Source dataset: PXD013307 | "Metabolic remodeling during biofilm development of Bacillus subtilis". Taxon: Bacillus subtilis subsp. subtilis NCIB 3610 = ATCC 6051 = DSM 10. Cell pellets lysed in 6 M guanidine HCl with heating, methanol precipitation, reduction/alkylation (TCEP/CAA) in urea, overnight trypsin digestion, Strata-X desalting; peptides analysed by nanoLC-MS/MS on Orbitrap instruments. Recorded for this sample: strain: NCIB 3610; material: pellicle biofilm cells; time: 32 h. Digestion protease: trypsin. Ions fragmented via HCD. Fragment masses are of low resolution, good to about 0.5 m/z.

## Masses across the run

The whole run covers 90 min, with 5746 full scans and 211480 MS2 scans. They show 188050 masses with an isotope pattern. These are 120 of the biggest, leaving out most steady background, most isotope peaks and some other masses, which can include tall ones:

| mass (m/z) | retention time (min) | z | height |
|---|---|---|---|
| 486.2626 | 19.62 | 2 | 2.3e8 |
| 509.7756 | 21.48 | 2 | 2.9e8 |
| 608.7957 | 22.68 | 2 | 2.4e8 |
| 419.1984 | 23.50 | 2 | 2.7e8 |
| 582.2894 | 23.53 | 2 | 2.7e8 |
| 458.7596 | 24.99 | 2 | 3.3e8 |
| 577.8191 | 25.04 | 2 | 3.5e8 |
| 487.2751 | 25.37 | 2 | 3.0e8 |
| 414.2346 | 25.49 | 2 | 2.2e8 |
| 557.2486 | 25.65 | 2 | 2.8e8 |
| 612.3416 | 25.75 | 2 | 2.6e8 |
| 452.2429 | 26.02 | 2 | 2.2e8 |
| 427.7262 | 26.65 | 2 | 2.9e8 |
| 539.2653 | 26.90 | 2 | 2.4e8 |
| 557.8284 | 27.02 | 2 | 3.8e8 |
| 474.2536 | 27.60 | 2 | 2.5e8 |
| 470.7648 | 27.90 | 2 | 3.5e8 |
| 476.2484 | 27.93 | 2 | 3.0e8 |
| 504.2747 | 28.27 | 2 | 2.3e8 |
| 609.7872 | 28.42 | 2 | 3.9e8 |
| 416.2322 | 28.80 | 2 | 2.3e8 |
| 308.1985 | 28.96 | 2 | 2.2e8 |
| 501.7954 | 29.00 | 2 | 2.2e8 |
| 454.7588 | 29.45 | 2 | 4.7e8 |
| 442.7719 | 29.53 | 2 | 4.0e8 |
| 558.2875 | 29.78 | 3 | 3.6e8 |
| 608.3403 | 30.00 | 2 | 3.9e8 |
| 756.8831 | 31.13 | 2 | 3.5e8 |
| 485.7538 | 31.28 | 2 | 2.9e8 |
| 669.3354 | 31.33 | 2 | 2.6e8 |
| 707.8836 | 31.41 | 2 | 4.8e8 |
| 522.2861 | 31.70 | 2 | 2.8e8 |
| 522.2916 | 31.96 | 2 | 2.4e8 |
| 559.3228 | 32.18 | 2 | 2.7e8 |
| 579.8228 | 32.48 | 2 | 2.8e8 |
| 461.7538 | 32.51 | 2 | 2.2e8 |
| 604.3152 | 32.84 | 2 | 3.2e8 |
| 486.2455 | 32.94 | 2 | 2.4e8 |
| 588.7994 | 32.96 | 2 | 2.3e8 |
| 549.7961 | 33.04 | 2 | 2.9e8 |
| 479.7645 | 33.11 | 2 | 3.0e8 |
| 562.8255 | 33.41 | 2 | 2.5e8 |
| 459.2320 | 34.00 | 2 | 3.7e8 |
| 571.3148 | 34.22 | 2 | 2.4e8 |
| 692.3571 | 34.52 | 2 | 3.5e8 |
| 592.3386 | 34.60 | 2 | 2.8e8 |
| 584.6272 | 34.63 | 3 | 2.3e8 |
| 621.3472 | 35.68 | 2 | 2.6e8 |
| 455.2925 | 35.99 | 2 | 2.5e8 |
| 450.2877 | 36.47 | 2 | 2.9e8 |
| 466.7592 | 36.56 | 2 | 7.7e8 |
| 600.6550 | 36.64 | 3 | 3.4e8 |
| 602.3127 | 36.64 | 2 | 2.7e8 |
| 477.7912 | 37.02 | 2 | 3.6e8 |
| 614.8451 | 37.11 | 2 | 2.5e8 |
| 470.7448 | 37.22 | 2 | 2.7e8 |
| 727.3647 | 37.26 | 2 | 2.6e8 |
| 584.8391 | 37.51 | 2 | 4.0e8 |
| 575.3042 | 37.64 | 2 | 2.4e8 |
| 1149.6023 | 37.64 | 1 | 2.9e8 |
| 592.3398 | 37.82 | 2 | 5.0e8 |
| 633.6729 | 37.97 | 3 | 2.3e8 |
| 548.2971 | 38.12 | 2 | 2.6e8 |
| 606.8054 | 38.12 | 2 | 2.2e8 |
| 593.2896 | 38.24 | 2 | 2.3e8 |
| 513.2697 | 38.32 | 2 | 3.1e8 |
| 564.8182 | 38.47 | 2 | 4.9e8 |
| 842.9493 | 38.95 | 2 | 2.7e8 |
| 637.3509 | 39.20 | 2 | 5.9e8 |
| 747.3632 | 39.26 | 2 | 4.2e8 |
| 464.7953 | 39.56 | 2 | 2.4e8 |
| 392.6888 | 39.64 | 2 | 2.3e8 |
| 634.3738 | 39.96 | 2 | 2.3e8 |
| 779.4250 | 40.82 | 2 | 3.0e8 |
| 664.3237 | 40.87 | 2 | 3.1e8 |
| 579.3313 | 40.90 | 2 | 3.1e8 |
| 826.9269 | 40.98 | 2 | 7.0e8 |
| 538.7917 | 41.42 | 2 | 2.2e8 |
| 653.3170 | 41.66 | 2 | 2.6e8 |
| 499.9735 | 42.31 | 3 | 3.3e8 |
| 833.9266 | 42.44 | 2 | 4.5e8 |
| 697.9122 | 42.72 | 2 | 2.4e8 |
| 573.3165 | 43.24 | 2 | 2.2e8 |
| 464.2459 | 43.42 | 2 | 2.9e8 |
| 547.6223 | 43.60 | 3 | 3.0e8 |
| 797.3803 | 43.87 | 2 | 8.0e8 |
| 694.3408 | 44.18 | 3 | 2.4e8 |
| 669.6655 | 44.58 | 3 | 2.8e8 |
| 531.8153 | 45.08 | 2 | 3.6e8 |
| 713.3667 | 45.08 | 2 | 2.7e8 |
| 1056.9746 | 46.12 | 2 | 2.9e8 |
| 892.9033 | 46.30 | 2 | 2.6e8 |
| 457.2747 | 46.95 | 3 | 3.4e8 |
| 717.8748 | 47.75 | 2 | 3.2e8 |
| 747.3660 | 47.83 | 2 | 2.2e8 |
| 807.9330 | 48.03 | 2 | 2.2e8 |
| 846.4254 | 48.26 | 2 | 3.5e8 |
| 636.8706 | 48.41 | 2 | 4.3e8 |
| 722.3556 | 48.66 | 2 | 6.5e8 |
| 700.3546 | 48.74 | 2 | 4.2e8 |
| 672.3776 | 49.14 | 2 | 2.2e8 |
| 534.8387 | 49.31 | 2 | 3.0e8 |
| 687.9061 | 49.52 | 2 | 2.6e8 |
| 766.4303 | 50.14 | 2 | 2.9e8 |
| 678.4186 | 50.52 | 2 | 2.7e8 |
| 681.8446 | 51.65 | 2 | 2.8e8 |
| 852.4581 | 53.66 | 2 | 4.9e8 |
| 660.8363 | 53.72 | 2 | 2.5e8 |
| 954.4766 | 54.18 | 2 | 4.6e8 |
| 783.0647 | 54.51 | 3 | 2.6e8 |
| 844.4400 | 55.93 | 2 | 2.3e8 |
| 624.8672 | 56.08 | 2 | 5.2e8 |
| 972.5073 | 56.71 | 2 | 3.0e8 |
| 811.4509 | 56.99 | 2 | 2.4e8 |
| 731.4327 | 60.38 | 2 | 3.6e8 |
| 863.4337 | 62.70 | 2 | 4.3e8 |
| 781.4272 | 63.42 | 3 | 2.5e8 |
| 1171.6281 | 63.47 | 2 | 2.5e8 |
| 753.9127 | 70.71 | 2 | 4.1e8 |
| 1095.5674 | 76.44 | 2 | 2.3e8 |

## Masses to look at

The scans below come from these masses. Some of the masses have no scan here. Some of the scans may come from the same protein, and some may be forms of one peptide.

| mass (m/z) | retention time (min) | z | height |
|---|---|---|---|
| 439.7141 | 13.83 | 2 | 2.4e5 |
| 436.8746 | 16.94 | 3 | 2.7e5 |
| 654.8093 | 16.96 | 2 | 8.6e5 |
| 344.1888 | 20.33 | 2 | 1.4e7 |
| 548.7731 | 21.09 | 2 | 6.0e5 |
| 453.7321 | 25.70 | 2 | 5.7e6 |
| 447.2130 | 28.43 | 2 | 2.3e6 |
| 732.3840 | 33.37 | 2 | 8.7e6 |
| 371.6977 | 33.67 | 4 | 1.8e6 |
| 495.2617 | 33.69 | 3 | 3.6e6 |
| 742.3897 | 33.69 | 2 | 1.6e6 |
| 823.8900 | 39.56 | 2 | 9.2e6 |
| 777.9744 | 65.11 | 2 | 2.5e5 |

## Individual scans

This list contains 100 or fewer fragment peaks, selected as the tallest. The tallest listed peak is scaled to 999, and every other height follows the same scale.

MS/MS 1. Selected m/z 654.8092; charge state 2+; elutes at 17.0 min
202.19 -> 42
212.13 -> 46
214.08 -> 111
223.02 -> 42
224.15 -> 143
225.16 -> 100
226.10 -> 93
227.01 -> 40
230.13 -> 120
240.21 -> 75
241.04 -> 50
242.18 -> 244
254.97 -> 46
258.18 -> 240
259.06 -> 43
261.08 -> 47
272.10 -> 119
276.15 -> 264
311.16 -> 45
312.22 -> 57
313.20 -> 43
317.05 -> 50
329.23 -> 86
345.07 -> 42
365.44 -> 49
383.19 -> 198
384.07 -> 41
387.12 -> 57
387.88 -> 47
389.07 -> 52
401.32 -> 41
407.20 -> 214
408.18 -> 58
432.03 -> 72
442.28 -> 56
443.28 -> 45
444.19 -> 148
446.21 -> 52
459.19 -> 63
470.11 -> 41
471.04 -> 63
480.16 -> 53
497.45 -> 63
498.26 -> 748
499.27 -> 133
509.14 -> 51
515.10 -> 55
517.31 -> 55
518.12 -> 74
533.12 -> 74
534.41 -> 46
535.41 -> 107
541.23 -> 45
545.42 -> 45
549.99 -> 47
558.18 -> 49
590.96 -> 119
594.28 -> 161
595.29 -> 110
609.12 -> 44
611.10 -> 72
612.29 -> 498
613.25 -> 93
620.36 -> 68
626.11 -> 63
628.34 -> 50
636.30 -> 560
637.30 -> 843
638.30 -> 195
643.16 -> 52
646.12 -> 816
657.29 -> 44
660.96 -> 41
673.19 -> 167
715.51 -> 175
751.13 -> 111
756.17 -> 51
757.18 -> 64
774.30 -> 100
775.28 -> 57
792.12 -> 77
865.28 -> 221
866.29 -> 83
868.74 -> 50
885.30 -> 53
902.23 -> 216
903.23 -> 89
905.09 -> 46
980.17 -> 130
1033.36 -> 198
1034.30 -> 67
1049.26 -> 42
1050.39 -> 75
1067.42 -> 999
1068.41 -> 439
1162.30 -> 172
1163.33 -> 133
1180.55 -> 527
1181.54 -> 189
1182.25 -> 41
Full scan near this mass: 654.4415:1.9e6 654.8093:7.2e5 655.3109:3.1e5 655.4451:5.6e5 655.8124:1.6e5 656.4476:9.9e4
Top hit: KLSDNDTQMEK
ID confidence: 99%
Runners-up: n/a
Protein: Carboxy-terminal processing protease CtpA (ctpA, O34666)
Matched peaks: 214.08 [a2]; 224.15 [b2-H2O]; 242.18 [b2]; 258.18 [y2-H2O]; 276.15 [y2]; 311.16 [b3-H2O]; 312.22 [b3-NH3]; 329.23 [b3]; 407.20 [y3]; 408.18 [y3 isotope]; 444.19 [b4]; 541.23 [b5-NH3]; 558.18 [b5]; 590.96 [y10^2+]; 636.30 [y5]; 646.12 [prec-H2O^2+]; 673.19 [b6]; 774.30 [b7]; 775.28 [b7 isotope]; 865.28 [y7]; 866.29 [y7 isotope]; 885.30 [b8-NH3]; 1033.36 [b9]; 1034.30 [b9 isotope]; 1050.39 [y9-NH3]; 1067.42 [y9]; 1068.41 [y9 isotope]; 1180.55 [y10]; 1181.54 [y10 isotope]

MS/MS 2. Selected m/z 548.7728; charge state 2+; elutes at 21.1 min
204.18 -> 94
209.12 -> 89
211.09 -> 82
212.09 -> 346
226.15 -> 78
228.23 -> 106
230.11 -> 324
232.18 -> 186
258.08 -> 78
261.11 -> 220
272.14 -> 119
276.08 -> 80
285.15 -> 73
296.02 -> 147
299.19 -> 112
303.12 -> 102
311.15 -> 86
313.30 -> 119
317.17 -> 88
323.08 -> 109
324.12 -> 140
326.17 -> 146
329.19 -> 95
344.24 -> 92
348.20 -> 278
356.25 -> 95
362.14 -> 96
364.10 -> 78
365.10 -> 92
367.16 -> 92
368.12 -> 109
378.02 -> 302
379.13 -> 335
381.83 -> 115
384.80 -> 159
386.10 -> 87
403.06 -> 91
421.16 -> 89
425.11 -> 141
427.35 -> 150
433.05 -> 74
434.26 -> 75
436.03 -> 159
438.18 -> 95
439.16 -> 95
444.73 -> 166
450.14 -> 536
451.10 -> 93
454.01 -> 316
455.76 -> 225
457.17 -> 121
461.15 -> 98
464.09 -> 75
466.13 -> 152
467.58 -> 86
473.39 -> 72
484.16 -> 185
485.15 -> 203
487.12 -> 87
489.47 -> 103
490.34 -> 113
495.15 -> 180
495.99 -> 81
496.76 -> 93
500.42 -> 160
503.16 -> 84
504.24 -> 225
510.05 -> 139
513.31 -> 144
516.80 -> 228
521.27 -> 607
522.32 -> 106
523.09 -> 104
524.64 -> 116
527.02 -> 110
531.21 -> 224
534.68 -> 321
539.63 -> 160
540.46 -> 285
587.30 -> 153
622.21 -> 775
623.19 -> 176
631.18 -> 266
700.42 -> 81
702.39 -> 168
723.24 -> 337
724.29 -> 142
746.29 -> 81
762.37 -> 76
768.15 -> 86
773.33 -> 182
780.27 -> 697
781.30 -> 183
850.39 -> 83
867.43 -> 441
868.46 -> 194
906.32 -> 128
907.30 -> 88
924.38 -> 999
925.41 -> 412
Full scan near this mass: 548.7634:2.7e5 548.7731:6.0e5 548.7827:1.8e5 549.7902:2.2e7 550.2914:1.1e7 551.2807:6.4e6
Top hit: ATGSGTTAAFGR
ID confidence: 99%
Runners-up: n/a
Protein: Putative niacin/nicotinamide transporter NiaP (niaP, O34691)
Matched peaks: 212.09 [b3-H2O]; 230.11 [b3]; 232.18 [y2]; 317.17 [b4]; 362.14 [y3-NH3 or y7^2+]; 379.13 [y3]; 433.05 [y4-NH3]; 434.26 [y9^2+]; 450.14 [y4]; 451.10 [y4 isotope]; 457.17 [b6-H2O]; 503.16 [y5-H2O]; 521.27 [y5]; 522.32 [y5 isotope]; 539.63 [prec-H2O^2+]; 622.21 [y6]; 623.19 [y6 isotope]; 723.24 [y7]; 724.29 [y7 isotope]; 762.37 [y8-H2O]; 780.27 [y8]; 781.30 [y8 isotope]; 867.43 [y9]; 868.46 [y9 isotope]; 924.38 [y10]; 925.41 [y10 isotope]

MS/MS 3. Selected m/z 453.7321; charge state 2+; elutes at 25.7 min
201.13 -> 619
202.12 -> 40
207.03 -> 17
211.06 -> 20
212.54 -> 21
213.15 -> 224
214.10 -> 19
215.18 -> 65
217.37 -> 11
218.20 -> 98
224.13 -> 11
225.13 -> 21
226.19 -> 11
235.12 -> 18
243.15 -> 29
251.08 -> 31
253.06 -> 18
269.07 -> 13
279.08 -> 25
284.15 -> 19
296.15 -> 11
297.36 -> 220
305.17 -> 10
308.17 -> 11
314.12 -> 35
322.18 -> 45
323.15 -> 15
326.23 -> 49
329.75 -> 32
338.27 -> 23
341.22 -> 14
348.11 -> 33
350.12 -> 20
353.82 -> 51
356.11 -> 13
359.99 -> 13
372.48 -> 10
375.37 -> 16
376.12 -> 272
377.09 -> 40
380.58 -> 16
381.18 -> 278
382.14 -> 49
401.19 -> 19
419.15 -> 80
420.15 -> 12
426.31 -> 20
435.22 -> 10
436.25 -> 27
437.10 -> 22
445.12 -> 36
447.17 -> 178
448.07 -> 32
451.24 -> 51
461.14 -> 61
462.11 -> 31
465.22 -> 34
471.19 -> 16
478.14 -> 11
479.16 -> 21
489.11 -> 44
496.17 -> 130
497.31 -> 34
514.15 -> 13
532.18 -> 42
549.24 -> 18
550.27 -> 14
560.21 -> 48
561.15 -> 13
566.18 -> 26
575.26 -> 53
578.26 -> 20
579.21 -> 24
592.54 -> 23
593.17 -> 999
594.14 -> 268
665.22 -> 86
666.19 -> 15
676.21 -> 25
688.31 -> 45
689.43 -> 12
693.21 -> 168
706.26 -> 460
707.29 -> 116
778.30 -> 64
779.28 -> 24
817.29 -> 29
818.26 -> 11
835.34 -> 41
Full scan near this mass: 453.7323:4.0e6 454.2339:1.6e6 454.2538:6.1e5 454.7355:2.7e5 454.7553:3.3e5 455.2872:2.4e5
Top hit: AELPDYAK
ID confidence: 99%
Runners-up: n/a
Protein: Carboxy-terminal processing protease CtpA (ctpA, O34666)
Matched peaks: 201.13 [b2]; 218.20 [y2]; 297.36 [y5^2+]; 314.12 [b3]; 381.18 [y3]; 382.14 [y3 isotope]; 479.16 [y4-NH3]; 496.17 [y4]; 497.31 [y4 isotope]; 575.26 [y5-H2O]; 593.17 [y5]; 594.14 [y5 isotope]; 688.31 [y6-H2O]; 689.43 [y6-H2O isotope]; 706.26 [y6]; 707.29 [y6 isotope]; 817.29 [y7-H2O]; 818.26 [y7-H2O isotope]; 835.34 [y7]

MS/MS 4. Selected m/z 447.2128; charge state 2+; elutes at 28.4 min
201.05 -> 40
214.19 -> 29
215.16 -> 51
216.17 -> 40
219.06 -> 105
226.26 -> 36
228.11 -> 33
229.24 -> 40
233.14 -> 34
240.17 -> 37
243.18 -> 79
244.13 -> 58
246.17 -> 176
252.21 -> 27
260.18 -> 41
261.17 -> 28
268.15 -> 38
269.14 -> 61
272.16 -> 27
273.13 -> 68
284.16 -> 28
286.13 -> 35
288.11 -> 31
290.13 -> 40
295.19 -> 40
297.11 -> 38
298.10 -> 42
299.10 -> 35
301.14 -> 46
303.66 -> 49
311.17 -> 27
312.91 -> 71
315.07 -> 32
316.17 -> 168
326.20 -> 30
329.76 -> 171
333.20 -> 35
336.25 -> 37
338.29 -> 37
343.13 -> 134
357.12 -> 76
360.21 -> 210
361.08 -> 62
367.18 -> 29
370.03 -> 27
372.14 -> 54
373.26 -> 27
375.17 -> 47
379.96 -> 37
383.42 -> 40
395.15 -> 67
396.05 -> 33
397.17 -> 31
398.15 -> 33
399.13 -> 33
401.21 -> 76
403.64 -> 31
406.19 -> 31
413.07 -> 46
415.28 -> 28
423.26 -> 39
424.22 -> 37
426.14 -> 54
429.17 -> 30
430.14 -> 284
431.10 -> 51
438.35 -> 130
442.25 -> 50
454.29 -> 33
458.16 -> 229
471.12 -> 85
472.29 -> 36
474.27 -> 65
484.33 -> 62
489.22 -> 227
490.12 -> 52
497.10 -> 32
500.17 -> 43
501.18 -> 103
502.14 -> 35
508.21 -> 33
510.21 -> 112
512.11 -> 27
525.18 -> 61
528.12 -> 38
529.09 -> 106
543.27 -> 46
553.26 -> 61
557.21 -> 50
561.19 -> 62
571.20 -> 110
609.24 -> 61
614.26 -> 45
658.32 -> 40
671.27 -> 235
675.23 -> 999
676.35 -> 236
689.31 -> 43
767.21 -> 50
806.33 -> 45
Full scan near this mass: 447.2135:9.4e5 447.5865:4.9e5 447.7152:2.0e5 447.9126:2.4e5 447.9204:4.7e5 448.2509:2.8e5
Top hit: SMWENVK
ID confidence: 85%
Runners-up: something unlisted - 15%
Protein: Putative niacin/nicotinamide transporter NiaP (niaP, O34691)
Matched peaks: 201.05 [b2-H2O]; 219.06 [b2]; 246.17 [y2]; 343.13 [y3-NH3]; 360.21 [y3]; 361.08 [y3 isotope]; 438.35 [prec-H2O^2+]; 489.22 [y4]; 490.12 [y4 isotope]; 658.32 [y5-NH3]; 675.23 [y5]; 676.35 [y5 isotope]; 806.33 [y6]

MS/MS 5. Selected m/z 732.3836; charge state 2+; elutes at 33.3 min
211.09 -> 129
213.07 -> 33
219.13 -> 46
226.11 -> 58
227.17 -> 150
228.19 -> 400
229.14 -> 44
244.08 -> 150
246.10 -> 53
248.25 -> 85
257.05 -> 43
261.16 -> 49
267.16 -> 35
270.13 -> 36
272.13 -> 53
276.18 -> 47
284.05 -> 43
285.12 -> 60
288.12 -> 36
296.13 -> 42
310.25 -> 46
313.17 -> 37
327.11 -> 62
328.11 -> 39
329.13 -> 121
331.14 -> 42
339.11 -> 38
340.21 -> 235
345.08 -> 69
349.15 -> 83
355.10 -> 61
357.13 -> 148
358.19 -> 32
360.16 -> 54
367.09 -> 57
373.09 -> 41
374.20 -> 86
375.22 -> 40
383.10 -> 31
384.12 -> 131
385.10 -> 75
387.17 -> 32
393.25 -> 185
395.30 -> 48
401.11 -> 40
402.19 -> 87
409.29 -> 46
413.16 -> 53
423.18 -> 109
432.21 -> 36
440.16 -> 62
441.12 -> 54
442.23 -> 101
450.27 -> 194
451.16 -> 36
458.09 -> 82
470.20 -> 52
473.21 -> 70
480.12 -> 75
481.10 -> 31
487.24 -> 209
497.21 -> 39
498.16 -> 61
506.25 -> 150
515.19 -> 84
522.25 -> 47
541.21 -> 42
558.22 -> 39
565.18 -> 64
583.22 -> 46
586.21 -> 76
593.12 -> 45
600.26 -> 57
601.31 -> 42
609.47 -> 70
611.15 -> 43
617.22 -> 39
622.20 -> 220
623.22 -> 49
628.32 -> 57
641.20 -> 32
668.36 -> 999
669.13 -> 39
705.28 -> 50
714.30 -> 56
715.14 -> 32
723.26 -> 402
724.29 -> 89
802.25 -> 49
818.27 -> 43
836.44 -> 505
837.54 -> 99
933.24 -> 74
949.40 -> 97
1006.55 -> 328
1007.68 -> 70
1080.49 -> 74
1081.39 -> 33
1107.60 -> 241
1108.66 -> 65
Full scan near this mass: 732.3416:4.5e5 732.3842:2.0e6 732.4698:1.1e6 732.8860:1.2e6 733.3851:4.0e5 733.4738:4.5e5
Top hit: LNETGILTGDTTTK
ID confidence: 99%
Runners-up: n/a
Protein: Carboxy-terminal processing protease CtpA (ctpA, O34666)
Matched peaks: 211.09 [b2-NH3]; 228.19 [b2]; 248.25 [y2]; 329.13 [a3]; 339.11 [b3-H2O]; 340.21 [b3-NH3]; 349.15 [y3]; 357.13 [b3]; 358.19 [b3 isotope]; 432.21 [y4-H2O]; 440.16 [b4-H2O]; 450.27 [y4]; 451.16 [y4 isotope]; 458.09 [b4]; 487.24 [a5]; 497.21 [b5-H2O]; 498.16 [b5-NH3]; 515.19 [b5]; 622.20 [y6]; 623.22 [y6 isotope]; 628.32 [b6]; 836.44 [y8]; 837.54 [y8 isotope]; 949.40 [y9]; 1006.55 [y10]; 1007.68 [y10 isotope]; 1107.60 [y11]; 1108.66 [y11 isotope]

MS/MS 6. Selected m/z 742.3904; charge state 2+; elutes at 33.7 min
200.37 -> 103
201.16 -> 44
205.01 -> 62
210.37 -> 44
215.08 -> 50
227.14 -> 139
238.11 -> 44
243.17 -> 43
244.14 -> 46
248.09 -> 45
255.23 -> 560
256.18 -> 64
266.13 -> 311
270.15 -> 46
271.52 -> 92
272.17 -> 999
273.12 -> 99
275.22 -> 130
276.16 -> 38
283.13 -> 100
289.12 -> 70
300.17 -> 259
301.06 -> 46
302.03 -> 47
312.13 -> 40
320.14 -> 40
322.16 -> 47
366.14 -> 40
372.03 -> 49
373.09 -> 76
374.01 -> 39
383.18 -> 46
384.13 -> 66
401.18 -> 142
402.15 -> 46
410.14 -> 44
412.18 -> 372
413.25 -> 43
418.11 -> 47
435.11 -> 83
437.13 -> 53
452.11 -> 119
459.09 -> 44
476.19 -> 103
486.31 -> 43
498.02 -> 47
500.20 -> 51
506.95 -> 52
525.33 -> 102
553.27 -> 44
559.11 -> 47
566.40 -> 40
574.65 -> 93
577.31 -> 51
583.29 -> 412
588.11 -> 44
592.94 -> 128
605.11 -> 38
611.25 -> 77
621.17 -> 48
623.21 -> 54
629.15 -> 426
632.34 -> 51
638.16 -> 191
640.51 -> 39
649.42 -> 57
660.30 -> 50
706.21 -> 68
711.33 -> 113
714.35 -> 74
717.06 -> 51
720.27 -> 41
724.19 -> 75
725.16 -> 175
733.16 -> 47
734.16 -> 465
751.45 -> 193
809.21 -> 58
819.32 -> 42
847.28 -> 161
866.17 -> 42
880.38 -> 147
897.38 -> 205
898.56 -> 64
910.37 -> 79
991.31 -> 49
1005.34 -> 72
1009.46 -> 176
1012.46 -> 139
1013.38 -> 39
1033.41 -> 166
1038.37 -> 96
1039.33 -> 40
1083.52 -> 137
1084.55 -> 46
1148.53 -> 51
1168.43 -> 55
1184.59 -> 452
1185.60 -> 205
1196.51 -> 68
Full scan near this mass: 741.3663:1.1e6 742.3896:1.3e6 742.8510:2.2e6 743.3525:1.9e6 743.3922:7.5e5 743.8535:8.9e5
Top hit: WLTADGEWIHKK
ID confidence: 99%
Runners-up: n/a
Protein: Carboxy-terminal processing protease CtpA (ctpA, O34666)
Matched peaks: 272.17 [a2]; 275.22 [y2]; 283.13 [b2-NH3]; 300.17 [b2]; 373.09 [a3]; 383.18 [b3-H2O]; 401.18 [b3]; 402.15 [b3 isotope]; 412.18 [y3]; 413.25 [y3 isotope]; 525.33 [y4]; 592.94 [y10^2+]; 711.33 [y5]; 734.16 [prec-NH3^2+]; 880.38 [y7-NH3]; 897.38 [y7]; 898.56 [y7 isotope]; 1012.46 [y8]; 1013.38 [y8 isotope]; 1083.52 [y9]; 1084.55 [y9 isotope]; 1184.59 [y10]; 1185.60 [y10 isotope]

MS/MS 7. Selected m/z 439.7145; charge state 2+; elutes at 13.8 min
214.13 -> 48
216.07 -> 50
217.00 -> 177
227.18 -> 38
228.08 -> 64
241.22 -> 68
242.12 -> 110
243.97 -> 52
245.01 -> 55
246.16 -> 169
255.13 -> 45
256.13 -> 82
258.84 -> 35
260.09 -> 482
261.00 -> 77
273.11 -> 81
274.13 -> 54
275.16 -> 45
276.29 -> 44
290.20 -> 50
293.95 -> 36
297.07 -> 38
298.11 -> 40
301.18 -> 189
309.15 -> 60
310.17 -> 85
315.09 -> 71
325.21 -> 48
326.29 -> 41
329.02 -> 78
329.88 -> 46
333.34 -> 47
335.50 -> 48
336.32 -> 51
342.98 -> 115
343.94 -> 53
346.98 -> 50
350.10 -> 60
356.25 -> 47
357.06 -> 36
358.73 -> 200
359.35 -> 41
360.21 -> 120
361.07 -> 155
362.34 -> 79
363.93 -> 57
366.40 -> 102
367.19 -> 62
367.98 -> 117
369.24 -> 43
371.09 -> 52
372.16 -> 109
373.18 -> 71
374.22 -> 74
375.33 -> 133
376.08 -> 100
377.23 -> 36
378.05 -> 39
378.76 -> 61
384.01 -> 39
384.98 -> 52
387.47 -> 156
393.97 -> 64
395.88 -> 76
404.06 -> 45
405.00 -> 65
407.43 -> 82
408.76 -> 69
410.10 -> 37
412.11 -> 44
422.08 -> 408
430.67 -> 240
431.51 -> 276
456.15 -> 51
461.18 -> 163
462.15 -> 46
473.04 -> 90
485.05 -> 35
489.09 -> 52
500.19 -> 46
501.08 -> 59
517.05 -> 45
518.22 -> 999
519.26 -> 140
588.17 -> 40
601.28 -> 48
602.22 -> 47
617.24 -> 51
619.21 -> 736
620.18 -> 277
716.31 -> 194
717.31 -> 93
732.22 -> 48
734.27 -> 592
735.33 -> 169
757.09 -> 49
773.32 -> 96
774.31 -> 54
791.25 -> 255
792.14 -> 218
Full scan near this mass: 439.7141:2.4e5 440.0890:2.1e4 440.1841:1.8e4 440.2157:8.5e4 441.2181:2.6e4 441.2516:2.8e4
Top hit: SGDTGTNVK
ID confidence: 99%
Runners-up: n/a
Protein: Carboxy-terminal processing protease CtpA (ctpA, O34666)
Matched peaks: 228.08 [y2-H2O]; 246.16 [y2]; 260.09 [b3]; 310.17 [y6^2+]; 342.98 [b4-H2O]; 360.21 [y3]; 361.07 [b4]; 430.67 [prec-H2O^2+]; 461.18 [y4]; 462.15 [y4 isotope]; 500.19 [y5-H2O]; 518.22 [y5]; 519.26 [y5 isotope]; 601.28 [y6-H2O]; 619.21 [y6]; 620.18 [y6 isotope]; 716.31 [y7-H2O]; 732.22 [b8]; 734.27 [y7]; 735.33 [y7 isotope]; 773.32 [y8-H2O]; 791.25 [y8]

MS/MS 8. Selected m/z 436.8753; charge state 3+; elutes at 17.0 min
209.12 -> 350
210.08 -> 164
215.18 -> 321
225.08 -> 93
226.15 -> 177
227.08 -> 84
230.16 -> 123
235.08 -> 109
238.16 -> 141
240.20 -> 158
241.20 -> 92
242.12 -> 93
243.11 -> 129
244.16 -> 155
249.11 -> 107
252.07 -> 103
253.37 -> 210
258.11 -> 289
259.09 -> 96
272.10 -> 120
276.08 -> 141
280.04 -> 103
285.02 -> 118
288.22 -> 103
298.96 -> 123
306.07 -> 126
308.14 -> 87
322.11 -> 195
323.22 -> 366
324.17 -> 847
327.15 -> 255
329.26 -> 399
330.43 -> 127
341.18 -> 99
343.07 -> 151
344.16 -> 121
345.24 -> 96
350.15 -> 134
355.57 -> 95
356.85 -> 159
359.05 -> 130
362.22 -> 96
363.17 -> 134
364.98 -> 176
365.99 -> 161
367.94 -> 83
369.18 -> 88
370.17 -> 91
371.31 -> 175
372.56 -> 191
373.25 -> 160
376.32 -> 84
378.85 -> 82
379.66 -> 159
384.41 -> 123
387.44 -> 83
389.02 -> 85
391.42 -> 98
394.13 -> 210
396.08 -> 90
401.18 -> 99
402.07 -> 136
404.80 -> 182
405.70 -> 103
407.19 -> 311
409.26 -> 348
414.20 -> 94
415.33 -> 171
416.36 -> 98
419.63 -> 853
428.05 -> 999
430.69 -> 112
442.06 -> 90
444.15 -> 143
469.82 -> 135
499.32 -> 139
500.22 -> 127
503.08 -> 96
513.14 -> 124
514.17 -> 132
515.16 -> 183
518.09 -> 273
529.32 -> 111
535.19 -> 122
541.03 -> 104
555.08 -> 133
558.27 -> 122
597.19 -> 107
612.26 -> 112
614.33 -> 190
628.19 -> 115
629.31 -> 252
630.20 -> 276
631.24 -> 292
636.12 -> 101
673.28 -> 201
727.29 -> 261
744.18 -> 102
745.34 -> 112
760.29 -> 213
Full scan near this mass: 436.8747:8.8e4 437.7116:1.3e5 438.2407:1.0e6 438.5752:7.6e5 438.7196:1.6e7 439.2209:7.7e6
The same neutral mass as scan 1, at another charge and at about the same time. Recurring here: scan 1's b2, b3, b4, b5, b6, y2 and y3.
Top hit: KLSDNDTQMEK
ID confidence: 90%
Runners-up: n/a
Protein: Carboxy-terminal processing protease CtpA (ctpA, O34666)
Matched peaks: 242.12 [b2]; 276.08 [y2]; 329.26 [b3]; 376.32 [y6^2+]; 407.19 [y3]; 444.15 [b4]; 535.19 [y4]; 558.27 [b5]; 673.28 [b6]

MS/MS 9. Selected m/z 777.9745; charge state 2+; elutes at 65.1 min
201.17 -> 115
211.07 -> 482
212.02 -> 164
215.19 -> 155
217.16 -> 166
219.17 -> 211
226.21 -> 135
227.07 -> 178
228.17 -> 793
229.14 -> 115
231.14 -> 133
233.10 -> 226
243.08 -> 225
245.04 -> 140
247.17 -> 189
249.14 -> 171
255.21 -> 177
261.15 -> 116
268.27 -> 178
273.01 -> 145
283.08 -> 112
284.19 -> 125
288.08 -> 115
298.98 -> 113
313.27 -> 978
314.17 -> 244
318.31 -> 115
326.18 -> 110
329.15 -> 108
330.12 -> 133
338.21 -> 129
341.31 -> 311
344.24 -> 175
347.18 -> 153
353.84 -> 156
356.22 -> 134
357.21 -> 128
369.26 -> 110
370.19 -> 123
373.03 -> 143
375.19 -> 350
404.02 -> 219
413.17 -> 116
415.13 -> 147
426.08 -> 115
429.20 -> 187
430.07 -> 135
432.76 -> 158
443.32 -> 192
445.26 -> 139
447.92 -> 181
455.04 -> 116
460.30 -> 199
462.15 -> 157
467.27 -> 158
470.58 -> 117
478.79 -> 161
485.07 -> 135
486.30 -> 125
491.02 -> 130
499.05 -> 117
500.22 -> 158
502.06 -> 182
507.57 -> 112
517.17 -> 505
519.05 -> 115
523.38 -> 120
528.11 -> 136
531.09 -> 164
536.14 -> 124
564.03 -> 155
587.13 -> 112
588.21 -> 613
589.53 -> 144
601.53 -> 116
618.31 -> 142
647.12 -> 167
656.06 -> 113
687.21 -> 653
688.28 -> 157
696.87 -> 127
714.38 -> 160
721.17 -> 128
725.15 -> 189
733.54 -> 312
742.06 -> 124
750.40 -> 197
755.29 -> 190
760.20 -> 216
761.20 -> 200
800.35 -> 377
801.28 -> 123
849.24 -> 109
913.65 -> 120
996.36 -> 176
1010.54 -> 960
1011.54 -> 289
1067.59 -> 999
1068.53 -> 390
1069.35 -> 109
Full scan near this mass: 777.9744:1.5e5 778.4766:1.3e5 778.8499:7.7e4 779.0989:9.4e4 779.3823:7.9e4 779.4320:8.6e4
Top hit: IGGIFGPLLVGTLAAR
ID confidence: 99%
Runners-up: n/a
Protein: Putative niacin/nicotinamide transporter NiaP (niaP, O34691)
Matched peaks: 228.17 [b3]; 341.31 [b4]; 413.17 [y4-NH3]; 517.17 [a6]; 588.21 [y6]; 687.21 [y7]; 688.28 [y7 isotope]; 755.29 [b8]; 800.35 [y8]; 801.28 [y8 isotope]; 1010.54 [y10]; 1011.54 [y10 isotope]; 1067.59 [y11]; 1068.53 [y11 isotope]

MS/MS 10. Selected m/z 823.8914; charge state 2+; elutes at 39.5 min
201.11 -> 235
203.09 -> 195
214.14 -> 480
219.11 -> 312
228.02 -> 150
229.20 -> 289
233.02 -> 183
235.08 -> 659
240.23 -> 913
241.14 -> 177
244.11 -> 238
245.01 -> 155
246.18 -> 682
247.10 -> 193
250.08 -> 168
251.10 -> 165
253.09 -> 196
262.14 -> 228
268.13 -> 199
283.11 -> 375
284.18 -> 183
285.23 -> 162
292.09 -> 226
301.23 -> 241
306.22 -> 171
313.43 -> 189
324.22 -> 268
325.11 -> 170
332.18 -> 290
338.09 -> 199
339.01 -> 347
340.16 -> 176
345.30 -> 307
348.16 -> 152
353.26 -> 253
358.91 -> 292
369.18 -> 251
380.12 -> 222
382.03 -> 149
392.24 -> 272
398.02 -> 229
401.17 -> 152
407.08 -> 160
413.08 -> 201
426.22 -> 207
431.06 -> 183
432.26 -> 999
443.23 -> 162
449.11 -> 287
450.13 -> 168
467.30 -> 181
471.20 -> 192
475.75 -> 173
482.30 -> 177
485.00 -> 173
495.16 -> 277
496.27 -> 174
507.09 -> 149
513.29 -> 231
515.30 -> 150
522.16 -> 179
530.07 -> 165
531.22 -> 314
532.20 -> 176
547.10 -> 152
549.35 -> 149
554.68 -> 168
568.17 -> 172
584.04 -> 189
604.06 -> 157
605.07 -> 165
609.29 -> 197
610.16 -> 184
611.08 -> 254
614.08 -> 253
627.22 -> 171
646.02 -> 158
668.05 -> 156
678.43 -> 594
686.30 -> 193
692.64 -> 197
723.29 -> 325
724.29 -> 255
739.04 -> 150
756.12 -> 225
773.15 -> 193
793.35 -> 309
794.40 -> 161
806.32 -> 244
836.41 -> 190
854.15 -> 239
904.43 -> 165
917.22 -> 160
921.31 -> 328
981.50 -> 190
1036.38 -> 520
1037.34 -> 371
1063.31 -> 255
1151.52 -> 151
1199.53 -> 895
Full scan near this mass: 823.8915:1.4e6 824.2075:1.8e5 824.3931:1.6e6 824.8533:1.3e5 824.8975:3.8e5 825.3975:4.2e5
Top hit: VNSM(ox)YDQDFVSVVK
ID confidence: 99%
Runners-up: n/a
Protein: Carboxy-terminal processing protease CtpA (ctpA, O34666)
Matched peaks: 214.14 [b2]; 246.18 [y2]; 283.11 [b3-H2O]; 301.23 [b3]; 345.30 [y3]; 431.06 [b4-NH3]; 432.26 [y4]; 531.22 [y5]; 611.08 [b5]; 678.43 [y6]; 793.35 [y7]; 794.40 [y7 isotope]; 921.31 [y8]; 1036.38 [y9]; 1037.34 [y9 isotope]; 1199.53 [y10]

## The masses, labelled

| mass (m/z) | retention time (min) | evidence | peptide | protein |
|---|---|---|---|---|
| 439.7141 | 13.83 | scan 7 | SGDTGTNVK | ctpA |
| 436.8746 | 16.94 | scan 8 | KLSDNDTQMEK | ctpA |
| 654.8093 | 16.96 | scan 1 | KLSDNDTQMEK | ctpA |
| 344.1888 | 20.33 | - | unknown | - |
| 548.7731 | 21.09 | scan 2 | ATGSGTTAAFGR | niaP |
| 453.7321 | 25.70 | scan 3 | AELPDYAK | ctpA |
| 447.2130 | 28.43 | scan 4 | SMWENVK | niaP |
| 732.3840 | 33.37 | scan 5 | LNETGILTGDTTTK | ctpA |
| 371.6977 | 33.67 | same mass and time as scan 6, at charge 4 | WLTADGEWIHKK | ctpA |
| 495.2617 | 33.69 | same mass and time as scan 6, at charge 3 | WLTADGEWIHKK | ctpA |
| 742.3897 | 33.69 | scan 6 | WLTADGEWIHKK | ctpA |
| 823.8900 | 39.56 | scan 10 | VNSM(ox)YDQDFVSVVK | ctpA |
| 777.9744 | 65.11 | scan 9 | IGGIFGPLLVGTLAAR | niaP |

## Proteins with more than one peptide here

- Scans 1, 3, 5, 6, 7, 8 and 10: 6 peptides of Carboxy-terminal processing protease CtpA (ctpA, O34666). These scans cover residues 344-355, 363-370, 382-390, 405-418, 426-439 and 447-457 of its 466 residues.
- Scans 2, 4 and 9: 3 peptides of Putative niacin/nicotinamide transporter NiaP (niaP, O34691). These scans cover residues 200-206 and 338-365 of its 400 residues.